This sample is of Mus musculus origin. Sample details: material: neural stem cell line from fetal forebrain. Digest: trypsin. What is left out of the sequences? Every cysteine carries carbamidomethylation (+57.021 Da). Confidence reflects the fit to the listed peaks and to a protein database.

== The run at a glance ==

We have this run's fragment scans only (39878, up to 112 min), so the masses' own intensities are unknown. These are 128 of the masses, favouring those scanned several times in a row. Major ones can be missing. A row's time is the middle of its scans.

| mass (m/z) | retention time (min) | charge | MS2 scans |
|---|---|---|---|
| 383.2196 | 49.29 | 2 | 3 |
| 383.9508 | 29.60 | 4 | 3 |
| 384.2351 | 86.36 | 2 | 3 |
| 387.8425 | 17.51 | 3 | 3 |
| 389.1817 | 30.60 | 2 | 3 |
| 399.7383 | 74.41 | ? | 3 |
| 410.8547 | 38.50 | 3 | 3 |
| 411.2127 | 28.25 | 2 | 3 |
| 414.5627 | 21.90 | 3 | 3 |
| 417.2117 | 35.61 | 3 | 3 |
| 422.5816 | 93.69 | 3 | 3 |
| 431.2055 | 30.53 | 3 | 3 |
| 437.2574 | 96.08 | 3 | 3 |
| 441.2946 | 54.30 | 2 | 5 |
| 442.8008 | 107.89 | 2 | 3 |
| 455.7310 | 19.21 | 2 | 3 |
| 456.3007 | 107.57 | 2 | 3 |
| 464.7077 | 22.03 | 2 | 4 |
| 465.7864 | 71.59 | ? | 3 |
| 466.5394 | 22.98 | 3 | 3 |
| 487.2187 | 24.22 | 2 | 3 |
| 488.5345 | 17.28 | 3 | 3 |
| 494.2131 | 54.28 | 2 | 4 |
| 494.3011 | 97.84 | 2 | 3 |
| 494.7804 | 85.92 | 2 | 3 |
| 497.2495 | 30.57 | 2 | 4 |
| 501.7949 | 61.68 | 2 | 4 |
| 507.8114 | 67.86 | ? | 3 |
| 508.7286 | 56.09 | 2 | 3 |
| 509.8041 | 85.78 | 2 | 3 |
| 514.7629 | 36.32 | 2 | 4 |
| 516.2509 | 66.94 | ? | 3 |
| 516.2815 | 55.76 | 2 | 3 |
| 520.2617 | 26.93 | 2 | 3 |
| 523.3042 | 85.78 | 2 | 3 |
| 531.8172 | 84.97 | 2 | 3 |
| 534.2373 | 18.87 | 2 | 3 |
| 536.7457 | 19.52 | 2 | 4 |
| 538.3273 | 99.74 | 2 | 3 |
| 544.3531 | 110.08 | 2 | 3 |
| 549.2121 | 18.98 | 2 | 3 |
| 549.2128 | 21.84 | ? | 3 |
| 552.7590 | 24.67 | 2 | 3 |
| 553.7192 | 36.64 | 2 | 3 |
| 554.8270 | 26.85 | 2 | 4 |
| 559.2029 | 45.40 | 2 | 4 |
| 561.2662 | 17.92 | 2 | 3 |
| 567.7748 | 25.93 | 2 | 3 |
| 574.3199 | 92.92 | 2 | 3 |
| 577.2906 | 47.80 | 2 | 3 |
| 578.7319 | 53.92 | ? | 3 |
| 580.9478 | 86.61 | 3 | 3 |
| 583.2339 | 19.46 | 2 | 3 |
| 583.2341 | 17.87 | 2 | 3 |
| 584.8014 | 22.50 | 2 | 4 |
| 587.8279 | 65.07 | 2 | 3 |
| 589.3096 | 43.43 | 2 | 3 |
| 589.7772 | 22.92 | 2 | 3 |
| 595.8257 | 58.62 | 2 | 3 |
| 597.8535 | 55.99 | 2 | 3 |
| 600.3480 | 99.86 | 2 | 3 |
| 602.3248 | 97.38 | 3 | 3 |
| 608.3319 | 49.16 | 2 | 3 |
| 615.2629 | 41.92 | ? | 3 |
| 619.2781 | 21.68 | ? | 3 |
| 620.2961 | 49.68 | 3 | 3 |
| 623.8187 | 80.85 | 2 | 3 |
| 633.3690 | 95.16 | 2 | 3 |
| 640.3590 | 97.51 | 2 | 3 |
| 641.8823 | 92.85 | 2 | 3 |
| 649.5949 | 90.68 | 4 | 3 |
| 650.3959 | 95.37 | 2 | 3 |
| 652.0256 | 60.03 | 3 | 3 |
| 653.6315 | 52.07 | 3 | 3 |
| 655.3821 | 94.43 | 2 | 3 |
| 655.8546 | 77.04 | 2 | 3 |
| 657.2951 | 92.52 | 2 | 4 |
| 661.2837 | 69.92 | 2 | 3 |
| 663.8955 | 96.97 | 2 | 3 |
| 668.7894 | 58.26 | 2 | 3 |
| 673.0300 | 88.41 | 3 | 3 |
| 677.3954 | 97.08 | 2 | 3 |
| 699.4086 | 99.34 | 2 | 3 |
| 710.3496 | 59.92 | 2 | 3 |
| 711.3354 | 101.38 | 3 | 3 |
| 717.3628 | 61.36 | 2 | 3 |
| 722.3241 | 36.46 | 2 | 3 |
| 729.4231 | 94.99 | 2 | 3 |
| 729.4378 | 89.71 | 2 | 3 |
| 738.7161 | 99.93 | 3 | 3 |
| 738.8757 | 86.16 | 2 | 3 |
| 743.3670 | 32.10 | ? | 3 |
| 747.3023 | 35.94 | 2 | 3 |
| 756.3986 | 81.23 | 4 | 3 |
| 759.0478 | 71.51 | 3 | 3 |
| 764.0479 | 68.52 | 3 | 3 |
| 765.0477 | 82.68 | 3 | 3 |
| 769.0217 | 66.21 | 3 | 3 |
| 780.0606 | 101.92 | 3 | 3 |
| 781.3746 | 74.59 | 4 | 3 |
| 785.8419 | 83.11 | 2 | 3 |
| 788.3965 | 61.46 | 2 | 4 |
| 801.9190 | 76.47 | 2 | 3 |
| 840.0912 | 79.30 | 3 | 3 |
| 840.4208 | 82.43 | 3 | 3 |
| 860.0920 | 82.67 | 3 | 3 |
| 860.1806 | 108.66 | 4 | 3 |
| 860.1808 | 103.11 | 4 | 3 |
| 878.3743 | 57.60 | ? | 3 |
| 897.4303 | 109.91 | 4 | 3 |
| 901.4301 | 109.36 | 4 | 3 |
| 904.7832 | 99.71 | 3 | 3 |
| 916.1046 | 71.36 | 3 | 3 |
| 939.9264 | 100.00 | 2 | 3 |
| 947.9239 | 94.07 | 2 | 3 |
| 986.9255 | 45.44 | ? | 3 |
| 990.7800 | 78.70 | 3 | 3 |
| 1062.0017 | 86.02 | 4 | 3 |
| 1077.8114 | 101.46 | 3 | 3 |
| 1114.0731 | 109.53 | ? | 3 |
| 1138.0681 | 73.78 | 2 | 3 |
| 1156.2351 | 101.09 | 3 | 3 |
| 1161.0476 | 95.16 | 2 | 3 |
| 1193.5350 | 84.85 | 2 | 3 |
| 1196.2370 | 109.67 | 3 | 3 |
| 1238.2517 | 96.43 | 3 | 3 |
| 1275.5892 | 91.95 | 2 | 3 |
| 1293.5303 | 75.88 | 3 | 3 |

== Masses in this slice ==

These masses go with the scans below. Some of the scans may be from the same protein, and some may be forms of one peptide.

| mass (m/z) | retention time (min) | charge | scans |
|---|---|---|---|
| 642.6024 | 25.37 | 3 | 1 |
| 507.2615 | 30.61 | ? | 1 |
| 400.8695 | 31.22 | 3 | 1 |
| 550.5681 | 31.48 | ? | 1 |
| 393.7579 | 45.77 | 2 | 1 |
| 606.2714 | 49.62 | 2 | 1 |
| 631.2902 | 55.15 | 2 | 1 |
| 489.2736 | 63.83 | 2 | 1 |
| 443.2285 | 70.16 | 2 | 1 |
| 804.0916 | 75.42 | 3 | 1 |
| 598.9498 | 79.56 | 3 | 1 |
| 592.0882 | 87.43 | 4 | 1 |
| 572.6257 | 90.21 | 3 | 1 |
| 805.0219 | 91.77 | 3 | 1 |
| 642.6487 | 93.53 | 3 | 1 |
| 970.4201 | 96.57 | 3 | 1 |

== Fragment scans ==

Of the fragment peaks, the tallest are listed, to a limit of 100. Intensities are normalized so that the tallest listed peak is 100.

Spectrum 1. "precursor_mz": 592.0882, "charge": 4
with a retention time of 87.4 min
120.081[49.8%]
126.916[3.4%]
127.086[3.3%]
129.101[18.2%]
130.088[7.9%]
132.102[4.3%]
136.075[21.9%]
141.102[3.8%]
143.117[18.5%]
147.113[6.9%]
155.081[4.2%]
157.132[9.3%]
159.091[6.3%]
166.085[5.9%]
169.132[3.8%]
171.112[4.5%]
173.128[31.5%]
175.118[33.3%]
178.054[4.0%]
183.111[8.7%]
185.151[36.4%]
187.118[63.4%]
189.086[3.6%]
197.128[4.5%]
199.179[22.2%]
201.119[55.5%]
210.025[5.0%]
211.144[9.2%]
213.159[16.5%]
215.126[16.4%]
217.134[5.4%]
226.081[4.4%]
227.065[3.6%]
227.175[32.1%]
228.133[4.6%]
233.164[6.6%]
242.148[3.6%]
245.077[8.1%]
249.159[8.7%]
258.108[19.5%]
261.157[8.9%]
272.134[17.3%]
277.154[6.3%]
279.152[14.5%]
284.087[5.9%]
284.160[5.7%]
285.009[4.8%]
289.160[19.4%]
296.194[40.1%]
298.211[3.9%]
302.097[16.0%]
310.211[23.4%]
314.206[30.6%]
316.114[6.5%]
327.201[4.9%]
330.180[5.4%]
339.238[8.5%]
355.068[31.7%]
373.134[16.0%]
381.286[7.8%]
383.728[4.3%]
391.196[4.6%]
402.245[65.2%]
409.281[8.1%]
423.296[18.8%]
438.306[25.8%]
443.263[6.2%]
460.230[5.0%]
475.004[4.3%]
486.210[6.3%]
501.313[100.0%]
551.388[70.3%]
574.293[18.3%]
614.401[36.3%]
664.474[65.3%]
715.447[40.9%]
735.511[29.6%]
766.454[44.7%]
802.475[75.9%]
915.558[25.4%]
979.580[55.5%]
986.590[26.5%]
Top hit: KPLVIIAEDVDGEALSTLVLNR (prob. 0.99)
Explained peaks:
y1	175.118
y2	289.160
y3	402.245
y4	501.313
y5	614.401
y6	715.447
y7	802.475
y8	915.558
y9	986.590
b3	339.238
b4	438.306
b5	551.388
b6	664.474
b7	735.511
b9	979.580
y2-17	272.134
b4-17^2	211.144
ST internal	189.086
II-28 internal	199.179
LV internal	213.159
ED-18 internal	227.065
II internal	227.175
LN internal	228.133
ED internal	245.077
GEA internal	258.108
DGE-18 internal	284.087
TLV-18 internal	296.194
IIA internal	298.211
DGE internal	302.097
PLV internal	310.211
TLV internal	314.206
AED internal	316.114
VLN internal	327.201
DGEA internal	373.134
PLVI internal	423.296

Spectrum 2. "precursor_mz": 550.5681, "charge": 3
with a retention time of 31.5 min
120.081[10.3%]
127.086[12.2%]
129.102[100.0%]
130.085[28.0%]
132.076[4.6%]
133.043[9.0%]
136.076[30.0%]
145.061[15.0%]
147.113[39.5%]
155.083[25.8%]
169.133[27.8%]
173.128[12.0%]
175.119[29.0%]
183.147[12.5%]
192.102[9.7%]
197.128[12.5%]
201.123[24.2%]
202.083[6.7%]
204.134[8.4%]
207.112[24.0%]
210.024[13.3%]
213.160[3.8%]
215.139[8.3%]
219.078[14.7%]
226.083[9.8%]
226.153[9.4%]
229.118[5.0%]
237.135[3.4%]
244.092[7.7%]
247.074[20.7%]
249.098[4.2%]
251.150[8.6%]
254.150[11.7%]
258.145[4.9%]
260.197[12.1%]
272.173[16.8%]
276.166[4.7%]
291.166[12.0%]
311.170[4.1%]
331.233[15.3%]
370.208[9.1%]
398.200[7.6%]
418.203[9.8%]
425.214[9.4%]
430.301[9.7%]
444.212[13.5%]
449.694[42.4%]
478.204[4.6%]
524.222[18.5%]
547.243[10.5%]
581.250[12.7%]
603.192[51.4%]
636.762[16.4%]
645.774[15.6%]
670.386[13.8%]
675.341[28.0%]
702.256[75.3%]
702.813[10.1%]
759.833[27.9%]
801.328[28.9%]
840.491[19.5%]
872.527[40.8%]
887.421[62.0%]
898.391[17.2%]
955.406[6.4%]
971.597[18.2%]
Top hit: MDLENCPDKENER (prob. 0.99)
Explained peaks:
y1	175.119
y3	418.203
y4	547.243
y5	675.341
y7	887.421
y7^2	444.212
y9^2	581.250
y10^2	645.774
y12^2	759.833
b2	247.074
y10-18^2	636.762
a2	219.078
Imm-C(cam)	133.043

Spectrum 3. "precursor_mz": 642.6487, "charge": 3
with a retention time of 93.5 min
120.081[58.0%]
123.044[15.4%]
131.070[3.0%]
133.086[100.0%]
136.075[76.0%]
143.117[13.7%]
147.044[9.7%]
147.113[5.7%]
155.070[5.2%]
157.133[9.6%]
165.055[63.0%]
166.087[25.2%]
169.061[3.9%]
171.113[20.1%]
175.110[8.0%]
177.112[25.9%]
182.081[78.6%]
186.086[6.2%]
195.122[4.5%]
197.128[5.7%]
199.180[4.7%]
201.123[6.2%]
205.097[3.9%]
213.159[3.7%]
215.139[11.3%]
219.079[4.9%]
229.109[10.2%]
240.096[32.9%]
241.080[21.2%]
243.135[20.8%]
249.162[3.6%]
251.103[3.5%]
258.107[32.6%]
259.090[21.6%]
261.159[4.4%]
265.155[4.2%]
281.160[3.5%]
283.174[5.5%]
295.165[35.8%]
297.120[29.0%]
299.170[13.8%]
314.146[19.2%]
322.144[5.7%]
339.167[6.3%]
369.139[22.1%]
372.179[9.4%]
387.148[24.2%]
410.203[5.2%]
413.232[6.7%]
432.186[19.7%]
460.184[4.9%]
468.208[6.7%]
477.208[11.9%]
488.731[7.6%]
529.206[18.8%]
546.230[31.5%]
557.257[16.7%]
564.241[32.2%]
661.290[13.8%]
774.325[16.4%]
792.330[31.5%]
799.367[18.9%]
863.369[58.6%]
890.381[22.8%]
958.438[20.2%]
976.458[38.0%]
Top hit: QGQYSPMAIEEQVAVIY (prob. 0.99)
Explained peaks:
y1	182.081
y2	295.165
b2	186.086
b3	314.146
b4	477.208
b5	564.241
b6	661.290
b7	792.330
b8	863.369
b9	976.458
b2-17	169.061
b3-17	297.120
b4-17	460.184
b5-18	546.230
b7-18	774.325
b9-18	958.438
QVA internal	299.170
EEQ-18 internal	369.139
EEQ internal	387.148
Imm-Y	136.075

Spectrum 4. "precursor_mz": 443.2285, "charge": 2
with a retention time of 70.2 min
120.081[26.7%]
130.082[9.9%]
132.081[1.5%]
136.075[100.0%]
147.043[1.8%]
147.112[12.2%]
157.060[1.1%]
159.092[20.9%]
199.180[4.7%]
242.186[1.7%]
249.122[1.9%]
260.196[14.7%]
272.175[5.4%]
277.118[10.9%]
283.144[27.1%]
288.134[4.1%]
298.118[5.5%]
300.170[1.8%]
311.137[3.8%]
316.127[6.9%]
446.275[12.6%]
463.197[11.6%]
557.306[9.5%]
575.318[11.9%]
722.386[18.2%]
Top hit: YFM[Oxidation]APLK (prob. 0.95)
Explained peaks:
y1	147.112
y2	260.196
y5	575.318
y6	722.386
b2	311.137
y2-18	242.186
a2	283.144
FM[Oxidation]AP internal	463.197
Imm-F	120.081
Imm-Y	136.075

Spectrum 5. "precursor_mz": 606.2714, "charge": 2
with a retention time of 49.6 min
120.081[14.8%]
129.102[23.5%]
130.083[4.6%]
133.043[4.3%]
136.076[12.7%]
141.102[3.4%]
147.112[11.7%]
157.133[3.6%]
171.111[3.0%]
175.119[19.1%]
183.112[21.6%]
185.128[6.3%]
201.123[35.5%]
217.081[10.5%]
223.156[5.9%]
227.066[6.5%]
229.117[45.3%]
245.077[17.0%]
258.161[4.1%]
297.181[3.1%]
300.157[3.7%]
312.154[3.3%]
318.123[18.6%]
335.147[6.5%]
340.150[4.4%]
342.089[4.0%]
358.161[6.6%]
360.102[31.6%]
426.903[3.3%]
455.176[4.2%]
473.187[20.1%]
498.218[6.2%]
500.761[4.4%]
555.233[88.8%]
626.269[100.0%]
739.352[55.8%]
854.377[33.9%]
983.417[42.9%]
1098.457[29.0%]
Top hit: LDEDLAGYCR (prob. 0.99)
Explained peaks:
y1	175.119
y2	335.147
y3	498.218
y4	555.233
y5	626.269
y6	739.352
y7	854.377
y8	983.417
y9	1098.457
b2	229.117
b3	358.161
b4	473.187
y2-17	318.123
b3-18	340.150
b4-18	455.176
a2	201.123
LA-28 internal	157.133
LA internal	185.128
DE-28 internal	217.081
DE-18 internal	227.066
DE internal	245.077
DLA internal	300.157
DED-18 internal	342.089
DED internal	360.102
Imm-C(cam)	133.043
Imm-Y	136.076

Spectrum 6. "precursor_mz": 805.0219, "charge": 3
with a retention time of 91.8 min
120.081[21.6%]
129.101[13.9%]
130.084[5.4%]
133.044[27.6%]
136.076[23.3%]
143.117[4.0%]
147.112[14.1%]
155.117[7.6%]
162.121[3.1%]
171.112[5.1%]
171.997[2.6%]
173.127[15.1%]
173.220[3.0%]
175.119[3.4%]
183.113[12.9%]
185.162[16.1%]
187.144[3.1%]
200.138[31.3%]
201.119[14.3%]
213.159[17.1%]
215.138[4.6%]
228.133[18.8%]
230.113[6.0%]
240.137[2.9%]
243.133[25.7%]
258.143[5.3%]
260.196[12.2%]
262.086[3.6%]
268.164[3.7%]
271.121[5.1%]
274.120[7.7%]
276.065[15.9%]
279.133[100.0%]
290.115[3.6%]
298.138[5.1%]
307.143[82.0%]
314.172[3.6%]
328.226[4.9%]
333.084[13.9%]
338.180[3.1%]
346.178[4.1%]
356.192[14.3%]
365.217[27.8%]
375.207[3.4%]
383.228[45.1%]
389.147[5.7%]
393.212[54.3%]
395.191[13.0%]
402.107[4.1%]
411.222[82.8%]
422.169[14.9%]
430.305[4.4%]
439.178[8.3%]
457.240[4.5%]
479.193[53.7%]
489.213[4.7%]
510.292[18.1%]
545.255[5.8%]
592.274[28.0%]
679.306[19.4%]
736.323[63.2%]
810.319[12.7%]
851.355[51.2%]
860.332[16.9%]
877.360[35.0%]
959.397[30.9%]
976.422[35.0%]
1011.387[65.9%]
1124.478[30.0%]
Top hit: NLQTCMEVLEALCDGSLGDCK (prob. 0.99)
Explained peaks:
y1	147.112
y2	307.143
y3	422.169
y4	479.193
y5	592.274
y6	679.306
y7	736.323
y8	851.355
y9	1011.387
y10	1124.478
b2	228.133
b3	356.192
b4	457.240
b7	877.360
b8	976.422
y1-18	129.101
y1-17	130.084
y2-17	290.115
b3-18	338.180
b7-17	860.332
b8-17	959.397
a2	200.138
LG-28 internal	143.117
LG internal	171.112
VL-28 internal	185.162
VL internal	213.159
LE-28 internal	215.138
QT internal	230.113
LE internal	243.133
GSL internal	258.143
TC internal	262.086
LC internal	274.120
CD internal	276.065
LEA internal	314.172
CDG internal	333.084
LCD internal	389.147
Imm-C(cam)	133.044

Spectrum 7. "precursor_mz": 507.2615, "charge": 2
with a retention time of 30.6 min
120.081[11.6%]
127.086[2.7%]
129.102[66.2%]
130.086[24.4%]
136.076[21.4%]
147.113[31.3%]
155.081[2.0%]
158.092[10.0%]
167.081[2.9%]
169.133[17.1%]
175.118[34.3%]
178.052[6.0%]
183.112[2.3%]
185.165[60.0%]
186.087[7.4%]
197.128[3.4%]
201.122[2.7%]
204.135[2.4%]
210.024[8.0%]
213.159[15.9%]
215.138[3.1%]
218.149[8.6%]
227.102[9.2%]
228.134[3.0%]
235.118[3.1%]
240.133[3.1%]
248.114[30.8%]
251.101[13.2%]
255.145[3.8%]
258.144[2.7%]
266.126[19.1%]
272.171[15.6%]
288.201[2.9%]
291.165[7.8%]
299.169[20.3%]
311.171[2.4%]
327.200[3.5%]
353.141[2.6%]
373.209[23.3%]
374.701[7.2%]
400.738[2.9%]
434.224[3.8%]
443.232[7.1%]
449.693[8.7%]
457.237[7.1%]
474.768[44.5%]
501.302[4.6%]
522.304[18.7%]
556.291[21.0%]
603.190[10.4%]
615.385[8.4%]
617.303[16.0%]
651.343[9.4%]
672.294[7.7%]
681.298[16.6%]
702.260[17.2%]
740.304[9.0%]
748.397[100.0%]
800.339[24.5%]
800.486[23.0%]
Top hit: GAHPEAYLR (prob. 0.99)
Explained peaks:
y1	175.118
y2	288.201
y4	522.304
y5	651.343
y6	748.397
y6^2	374.701
y7^2	443.232
b3	266.126
y1-17	158.092
y7-18^2	434.224
b3-18	248.114
Imm-Y	136.076

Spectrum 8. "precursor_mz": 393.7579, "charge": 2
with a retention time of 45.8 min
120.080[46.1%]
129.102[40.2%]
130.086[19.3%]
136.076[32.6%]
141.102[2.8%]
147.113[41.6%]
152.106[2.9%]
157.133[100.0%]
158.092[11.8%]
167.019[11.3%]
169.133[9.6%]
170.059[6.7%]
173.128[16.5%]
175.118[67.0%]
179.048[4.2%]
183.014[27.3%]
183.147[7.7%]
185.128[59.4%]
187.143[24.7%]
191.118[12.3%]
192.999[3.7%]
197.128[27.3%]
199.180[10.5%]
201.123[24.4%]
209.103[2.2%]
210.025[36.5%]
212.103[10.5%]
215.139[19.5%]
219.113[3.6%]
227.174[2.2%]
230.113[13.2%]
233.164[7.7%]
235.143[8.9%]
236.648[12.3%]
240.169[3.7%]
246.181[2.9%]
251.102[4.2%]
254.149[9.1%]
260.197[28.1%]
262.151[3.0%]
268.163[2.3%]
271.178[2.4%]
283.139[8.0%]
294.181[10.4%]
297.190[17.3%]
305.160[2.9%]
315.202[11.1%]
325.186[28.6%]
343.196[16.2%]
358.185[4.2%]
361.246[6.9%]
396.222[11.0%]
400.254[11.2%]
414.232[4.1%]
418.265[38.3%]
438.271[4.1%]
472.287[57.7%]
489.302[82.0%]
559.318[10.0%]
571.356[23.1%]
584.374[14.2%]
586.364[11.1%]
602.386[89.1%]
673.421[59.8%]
Top hit: LALQTLK (prob. 0.99)
Explained peaks:
y1	147.113
y2	260.197
y3	361.246
y4	489.302
y5	602.386
y6	673.421
b2	185.128
y1-18	129.102
y1-17	130.086
y5-18	584.374
a2	157.133
LQT-18 internal	325.186
LQT internal	343.196
ALQT internal	414.232

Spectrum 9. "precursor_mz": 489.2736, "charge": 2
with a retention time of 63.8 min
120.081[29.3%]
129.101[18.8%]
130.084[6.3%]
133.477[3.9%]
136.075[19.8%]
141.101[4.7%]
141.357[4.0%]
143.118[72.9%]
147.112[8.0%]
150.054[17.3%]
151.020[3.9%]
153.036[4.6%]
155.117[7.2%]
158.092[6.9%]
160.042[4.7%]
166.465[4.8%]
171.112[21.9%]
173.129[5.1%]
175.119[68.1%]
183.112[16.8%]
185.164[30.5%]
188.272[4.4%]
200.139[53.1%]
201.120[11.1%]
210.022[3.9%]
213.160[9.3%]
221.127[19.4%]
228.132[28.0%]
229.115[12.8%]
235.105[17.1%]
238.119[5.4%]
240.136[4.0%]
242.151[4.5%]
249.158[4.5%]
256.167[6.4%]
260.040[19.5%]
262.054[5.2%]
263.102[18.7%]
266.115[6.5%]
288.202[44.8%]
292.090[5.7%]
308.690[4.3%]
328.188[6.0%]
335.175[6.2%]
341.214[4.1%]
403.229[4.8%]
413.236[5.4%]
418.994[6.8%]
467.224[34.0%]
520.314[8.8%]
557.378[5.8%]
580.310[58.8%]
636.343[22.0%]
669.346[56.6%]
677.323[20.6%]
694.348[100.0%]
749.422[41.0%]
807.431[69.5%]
Top hit: GLLNLYER (prob. 0.99)
Explained peaks:
y1	175.119
y3	467.224
y4	580.310
y5	694.348
y6	807.431
b2	171.112
y1-17	158.092
y5-17	677.323
a2	143.118
LN-28 internal	200.139
LN internal	228.132
Imm-Y	136.075

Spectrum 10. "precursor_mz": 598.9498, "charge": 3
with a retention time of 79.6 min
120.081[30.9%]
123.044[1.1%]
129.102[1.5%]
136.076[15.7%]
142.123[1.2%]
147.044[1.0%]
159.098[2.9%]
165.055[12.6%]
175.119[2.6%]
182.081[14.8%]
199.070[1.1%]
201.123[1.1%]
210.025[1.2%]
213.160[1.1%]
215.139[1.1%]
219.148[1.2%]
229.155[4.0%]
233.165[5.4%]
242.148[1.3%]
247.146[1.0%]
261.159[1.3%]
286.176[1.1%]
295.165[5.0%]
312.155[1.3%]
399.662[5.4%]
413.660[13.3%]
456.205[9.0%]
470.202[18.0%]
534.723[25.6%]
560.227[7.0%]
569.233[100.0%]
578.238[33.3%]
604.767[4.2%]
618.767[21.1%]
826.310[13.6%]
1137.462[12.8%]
Top hit: HSHEGDYLESVVFIY (prob. 0.90)
Explained peaks:
y1	182.081
y2	295.165
b7	826.310
b7^2	413.660
b8^2	470.202
b9^2	534.723
b10^2	578.238
b10-18	1137.462
b10-18^2	569.233
b11-18^2	618.767
VF-28 internal	219.148
FI-28 internal	233.165
VF internal	247.146
FI internal	261.159
SVV internal	286.176
Imm-F	120.081
Imm-Y	136.076

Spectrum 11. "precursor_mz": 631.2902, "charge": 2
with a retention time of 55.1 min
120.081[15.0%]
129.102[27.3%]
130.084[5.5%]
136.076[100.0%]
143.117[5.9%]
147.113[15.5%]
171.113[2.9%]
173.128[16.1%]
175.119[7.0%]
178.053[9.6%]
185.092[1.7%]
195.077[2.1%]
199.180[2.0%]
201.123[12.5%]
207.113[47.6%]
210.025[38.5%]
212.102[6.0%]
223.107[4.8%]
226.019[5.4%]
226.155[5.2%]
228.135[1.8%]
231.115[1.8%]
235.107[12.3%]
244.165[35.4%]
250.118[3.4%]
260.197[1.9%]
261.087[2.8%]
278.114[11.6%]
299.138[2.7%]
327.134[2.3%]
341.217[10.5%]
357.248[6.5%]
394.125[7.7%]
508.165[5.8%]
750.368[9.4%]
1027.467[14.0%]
Top hit: AYYNYDDLPK (prob. 0.99)
Explained peaks:
y1	147.113
y2	244.165
y3	357.248
y6	750.368
y8	1027.467
b2	235.107
y1-18	129.102
y1-17	130.084
y2-18	226.155
a2	207.113
YN-28 internal	250.118
YN internal	278.114
YY-28 internal	299.138
YY internal	327.134
YDD internal	394.125
NYDD internal	508.165
Imm-Y	136.076

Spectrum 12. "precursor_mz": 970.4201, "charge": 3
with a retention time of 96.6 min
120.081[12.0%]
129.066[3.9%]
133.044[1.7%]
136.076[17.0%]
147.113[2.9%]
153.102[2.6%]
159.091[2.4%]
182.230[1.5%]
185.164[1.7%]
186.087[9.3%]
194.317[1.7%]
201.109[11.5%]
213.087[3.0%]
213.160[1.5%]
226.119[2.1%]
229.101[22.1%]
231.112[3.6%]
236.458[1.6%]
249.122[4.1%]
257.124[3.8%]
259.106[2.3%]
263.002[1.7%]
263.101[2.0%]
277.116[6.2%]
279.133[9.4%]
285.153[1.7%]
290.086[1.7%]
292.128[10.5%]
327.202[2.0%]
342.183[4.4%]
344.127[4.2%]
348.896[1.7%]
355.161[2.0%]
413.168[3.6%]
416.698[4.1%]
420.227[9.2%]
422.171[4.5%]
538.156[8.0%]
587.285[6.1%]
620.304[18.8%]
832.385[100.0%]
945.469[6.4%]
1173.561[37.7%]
Top hit: EFYQCDFDIAGQFDPMIPDAECLK (prob. 0.90)
Explained peaks:
y1	147.113
y3	420.227
y5	620.304
y7	832.385
y7^2	416.698
y8	945.469
y10	1173.561
y10^2	587.285
b2	277.116
b2-18	259.106
b3-18	422.171
a2	249.122
AG internal	129.066
GQ internal	186.087
DP internal	213.087
PM internal	229.101
AGQ internal	257.124
DF internal	263.101
YQ internal	292.128
PMI internal	342.183
DPM internal	344.127
PDAE internal	413.168
CDFD internal	538.156
Imm-F	120.081
Imm-C(cam)	133.044
Imm-Y	136.076

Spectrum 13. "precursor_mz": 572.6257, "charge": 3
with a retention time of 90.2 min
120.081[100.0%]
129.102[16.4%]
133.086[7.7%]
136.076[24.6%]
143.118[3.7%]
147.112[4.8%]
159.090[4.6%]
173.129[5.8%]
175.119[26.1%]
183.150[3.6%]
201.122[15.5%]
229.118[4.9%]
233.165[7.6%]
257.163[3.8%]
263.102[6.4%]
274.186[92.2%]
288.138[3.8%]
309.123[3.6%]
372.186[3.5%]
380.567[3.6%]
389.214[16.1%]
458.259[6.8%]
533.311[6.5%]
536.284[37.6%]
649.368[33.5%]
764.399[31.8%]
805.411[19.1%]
Top hit: KSELFEAFDLFDVR (prob. 0.99)
Explained peaks:
y1	175.119
y2	274.186
y3	389.214
y4	536.284
y5	649.368
y6	764.399
b4	458.259
b7	805.411
y2-17	257.163
y3-17	372.186
DL-28 internal	201.122
DL internal	229.118
FD internal	263.102
Imm-F	120.081

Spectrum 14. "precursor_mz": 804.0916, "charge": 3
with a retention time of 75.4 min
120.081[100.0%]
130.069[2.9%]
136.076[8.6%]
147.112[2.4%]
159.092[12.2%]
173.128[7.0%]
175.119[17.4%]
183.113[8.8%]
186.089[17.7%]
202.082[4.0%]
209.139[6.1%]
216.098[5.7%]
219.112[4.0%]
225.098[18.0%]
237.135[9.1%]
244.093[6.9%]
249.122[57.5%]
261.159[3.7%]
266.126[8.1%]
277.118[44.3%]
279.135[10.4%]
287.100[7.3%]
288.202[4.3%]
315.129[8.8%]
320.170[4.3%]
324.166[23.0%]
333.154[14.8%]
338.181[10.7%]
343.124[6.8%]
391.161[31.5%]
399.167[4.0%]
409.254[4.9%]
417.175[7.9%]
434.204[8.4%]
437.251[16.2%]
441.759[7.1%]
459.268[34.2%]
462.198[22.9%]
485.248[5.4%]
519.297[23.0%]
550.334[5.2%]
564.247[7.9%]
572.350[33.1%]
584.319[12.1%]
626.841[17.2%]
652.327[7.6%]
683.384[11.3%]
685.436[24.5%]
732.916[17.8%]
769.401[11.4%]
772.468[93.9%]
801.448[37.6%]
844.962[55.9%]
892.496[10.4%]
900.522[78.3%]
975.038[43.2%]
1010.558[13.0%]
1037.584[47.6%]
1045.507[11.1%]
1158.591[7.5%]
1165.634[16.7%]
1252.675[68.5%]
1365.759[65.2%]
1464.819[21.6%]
Top hit: FENAFLSHVISQHQSLLGNIR (prob. 0.99)
Explained peaks:
y1	175.119
y2	288.202
y4	459.268
y5	572.350
y6	685.436
y7	772.468
y8	900.522
y9	1037.584
y9^2	519.297
y10	1165.634
y11	1252.675
y11^2	626.841
y12	1365.759
y12^2	683.384
y13	1464.819
y13^2	732.916
y14^2	801.448
y15^2	844.962
y17^2	975.038
y18^2	1010.558
b2	277.118
b3	391.161
b4	462.198
b9	1045.507
b10	1158.591
y8-18^2	441.759
y16-18^2	892.496
a2	249.122
a4	434.204
NA internal	186.089
HV-28 internal	209.139
SQ internal	216.098
AF internal	219.112
SH internal	225.098
HV internal	237.135
EN internal	244.093
FL internal	261.159
QH internal	266.126
ENA internal	315.129
LSH-18 internal	320.170
SHV internal	324.166
NAF internal	333.154
LSH internal	338.181
LSHV internal	437.251
FLSH internal	485.248
Imm-F	120.081

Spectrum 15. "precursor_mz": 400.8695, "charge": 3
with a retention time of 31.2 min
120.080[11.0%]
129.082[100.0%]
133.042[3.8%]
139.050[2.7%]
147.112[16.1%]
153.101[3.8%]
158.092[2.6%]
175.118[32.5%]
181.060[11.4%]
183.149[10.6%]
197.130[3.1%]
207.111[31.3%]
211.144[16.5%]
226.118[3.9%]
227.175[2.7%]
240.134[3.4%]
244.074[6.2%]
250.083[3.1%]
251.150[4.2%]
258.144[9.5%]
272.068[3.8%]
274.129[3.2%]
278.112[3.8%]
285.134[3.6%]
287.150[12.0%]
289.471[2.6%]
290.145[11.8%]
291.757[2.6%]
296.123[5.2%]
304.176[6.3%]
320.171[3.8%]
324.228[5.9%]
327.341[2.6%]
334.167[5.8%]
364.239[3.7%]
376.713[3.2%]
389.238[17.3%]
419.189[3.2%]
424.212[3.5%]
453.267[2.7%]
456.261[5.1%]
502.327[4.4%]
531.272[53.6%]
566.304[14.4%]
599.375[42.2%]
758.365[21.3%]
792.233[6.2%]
Top hit: no reliable match

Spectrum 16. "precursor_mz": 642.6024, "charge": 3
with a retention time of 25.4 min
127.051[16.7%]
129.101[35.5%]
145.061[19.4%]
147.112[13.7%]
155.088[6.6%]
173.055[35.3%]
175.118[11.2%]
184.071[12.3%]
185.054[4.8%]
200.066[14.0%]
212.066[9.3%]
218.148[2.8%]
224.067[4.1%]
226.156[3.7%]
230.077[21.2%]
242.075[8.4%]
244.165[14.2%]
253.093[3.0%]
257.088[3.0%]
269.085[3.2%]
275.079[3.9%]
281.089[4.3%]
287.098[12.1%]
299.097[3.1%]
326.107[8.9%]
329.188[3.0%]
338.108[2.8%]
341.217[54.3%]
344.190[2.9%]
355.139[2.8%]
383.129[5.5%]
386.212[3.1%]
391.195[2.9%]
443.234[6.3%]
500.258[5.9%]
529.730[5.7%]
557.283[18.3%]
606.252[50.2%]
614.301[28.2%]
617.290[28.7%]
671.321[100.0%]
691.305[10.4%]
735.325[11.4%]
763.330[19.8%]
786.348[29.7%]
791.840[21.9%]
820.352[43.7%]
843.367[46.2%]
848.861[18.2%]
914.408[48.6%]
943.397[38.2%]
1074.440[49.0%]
Top hit: no confident match

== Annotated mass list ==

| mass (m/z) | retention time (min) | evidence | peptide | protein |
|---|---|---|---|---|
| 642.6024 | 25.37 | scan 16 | no label | - |
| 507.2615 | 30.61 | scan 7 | GAHPEAYLR | Amdhd2 |
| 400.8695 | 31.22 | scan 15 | no label | - |
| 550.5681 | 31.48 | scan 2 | MDLENCPDKENER | Limch1 |
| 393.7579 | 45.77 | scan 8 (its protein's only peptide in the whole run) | LALQTLK | Armh1 (rests on one peptide) |
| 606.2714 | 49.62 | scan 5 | LDEDLAGYCR | Cnp |
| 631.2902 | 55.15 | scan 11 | AYYNYDDLPK | Acot1 (or a close relative) |
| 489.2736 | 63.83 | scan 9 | GLLNLYER | Lss |
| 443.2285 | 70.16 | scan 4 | YFM[Oxidation]APLK | Vav3 |
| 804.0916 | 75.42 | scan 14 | FENAFLSHVISQHQSLLGNIR | Atp5f1a |
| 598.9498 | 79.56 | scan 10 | HSHEGDYLESVVFIY | Twf1 |
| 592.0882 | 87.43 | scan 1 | KPLVIIAEDVDGEALSTLVLNR | Hspd1 |
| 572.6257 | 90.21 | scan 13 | KSELFEAFDLFDVR | Vav3 |
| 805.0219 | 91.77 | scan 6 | NLQTCMEVLEALCDGSLGDCK | Naa15 |
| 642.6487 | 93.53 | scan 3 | QGQYSPMAIEEQVAVIY | Atp5f1a |
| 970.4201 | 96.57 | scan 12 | EFYQCDFDIAGQFDPMIPDAECLK | Hars1 |

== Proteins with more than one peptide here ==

- Scans 3 and 14: 2 peptides of ATP synthase F(1) complex subunit alpha, mitochondrial (Atp5f1a, Q03265). These scans cover residues 473-489 and 507-527 of its 553 residues.
- Scans 4 and 13: 2 peptides of Guanine nucleotide exchange factor VAV3 (Vav3, Q9R0C8). These scans cover residues 90-103 and 217-223 of its 847 residues.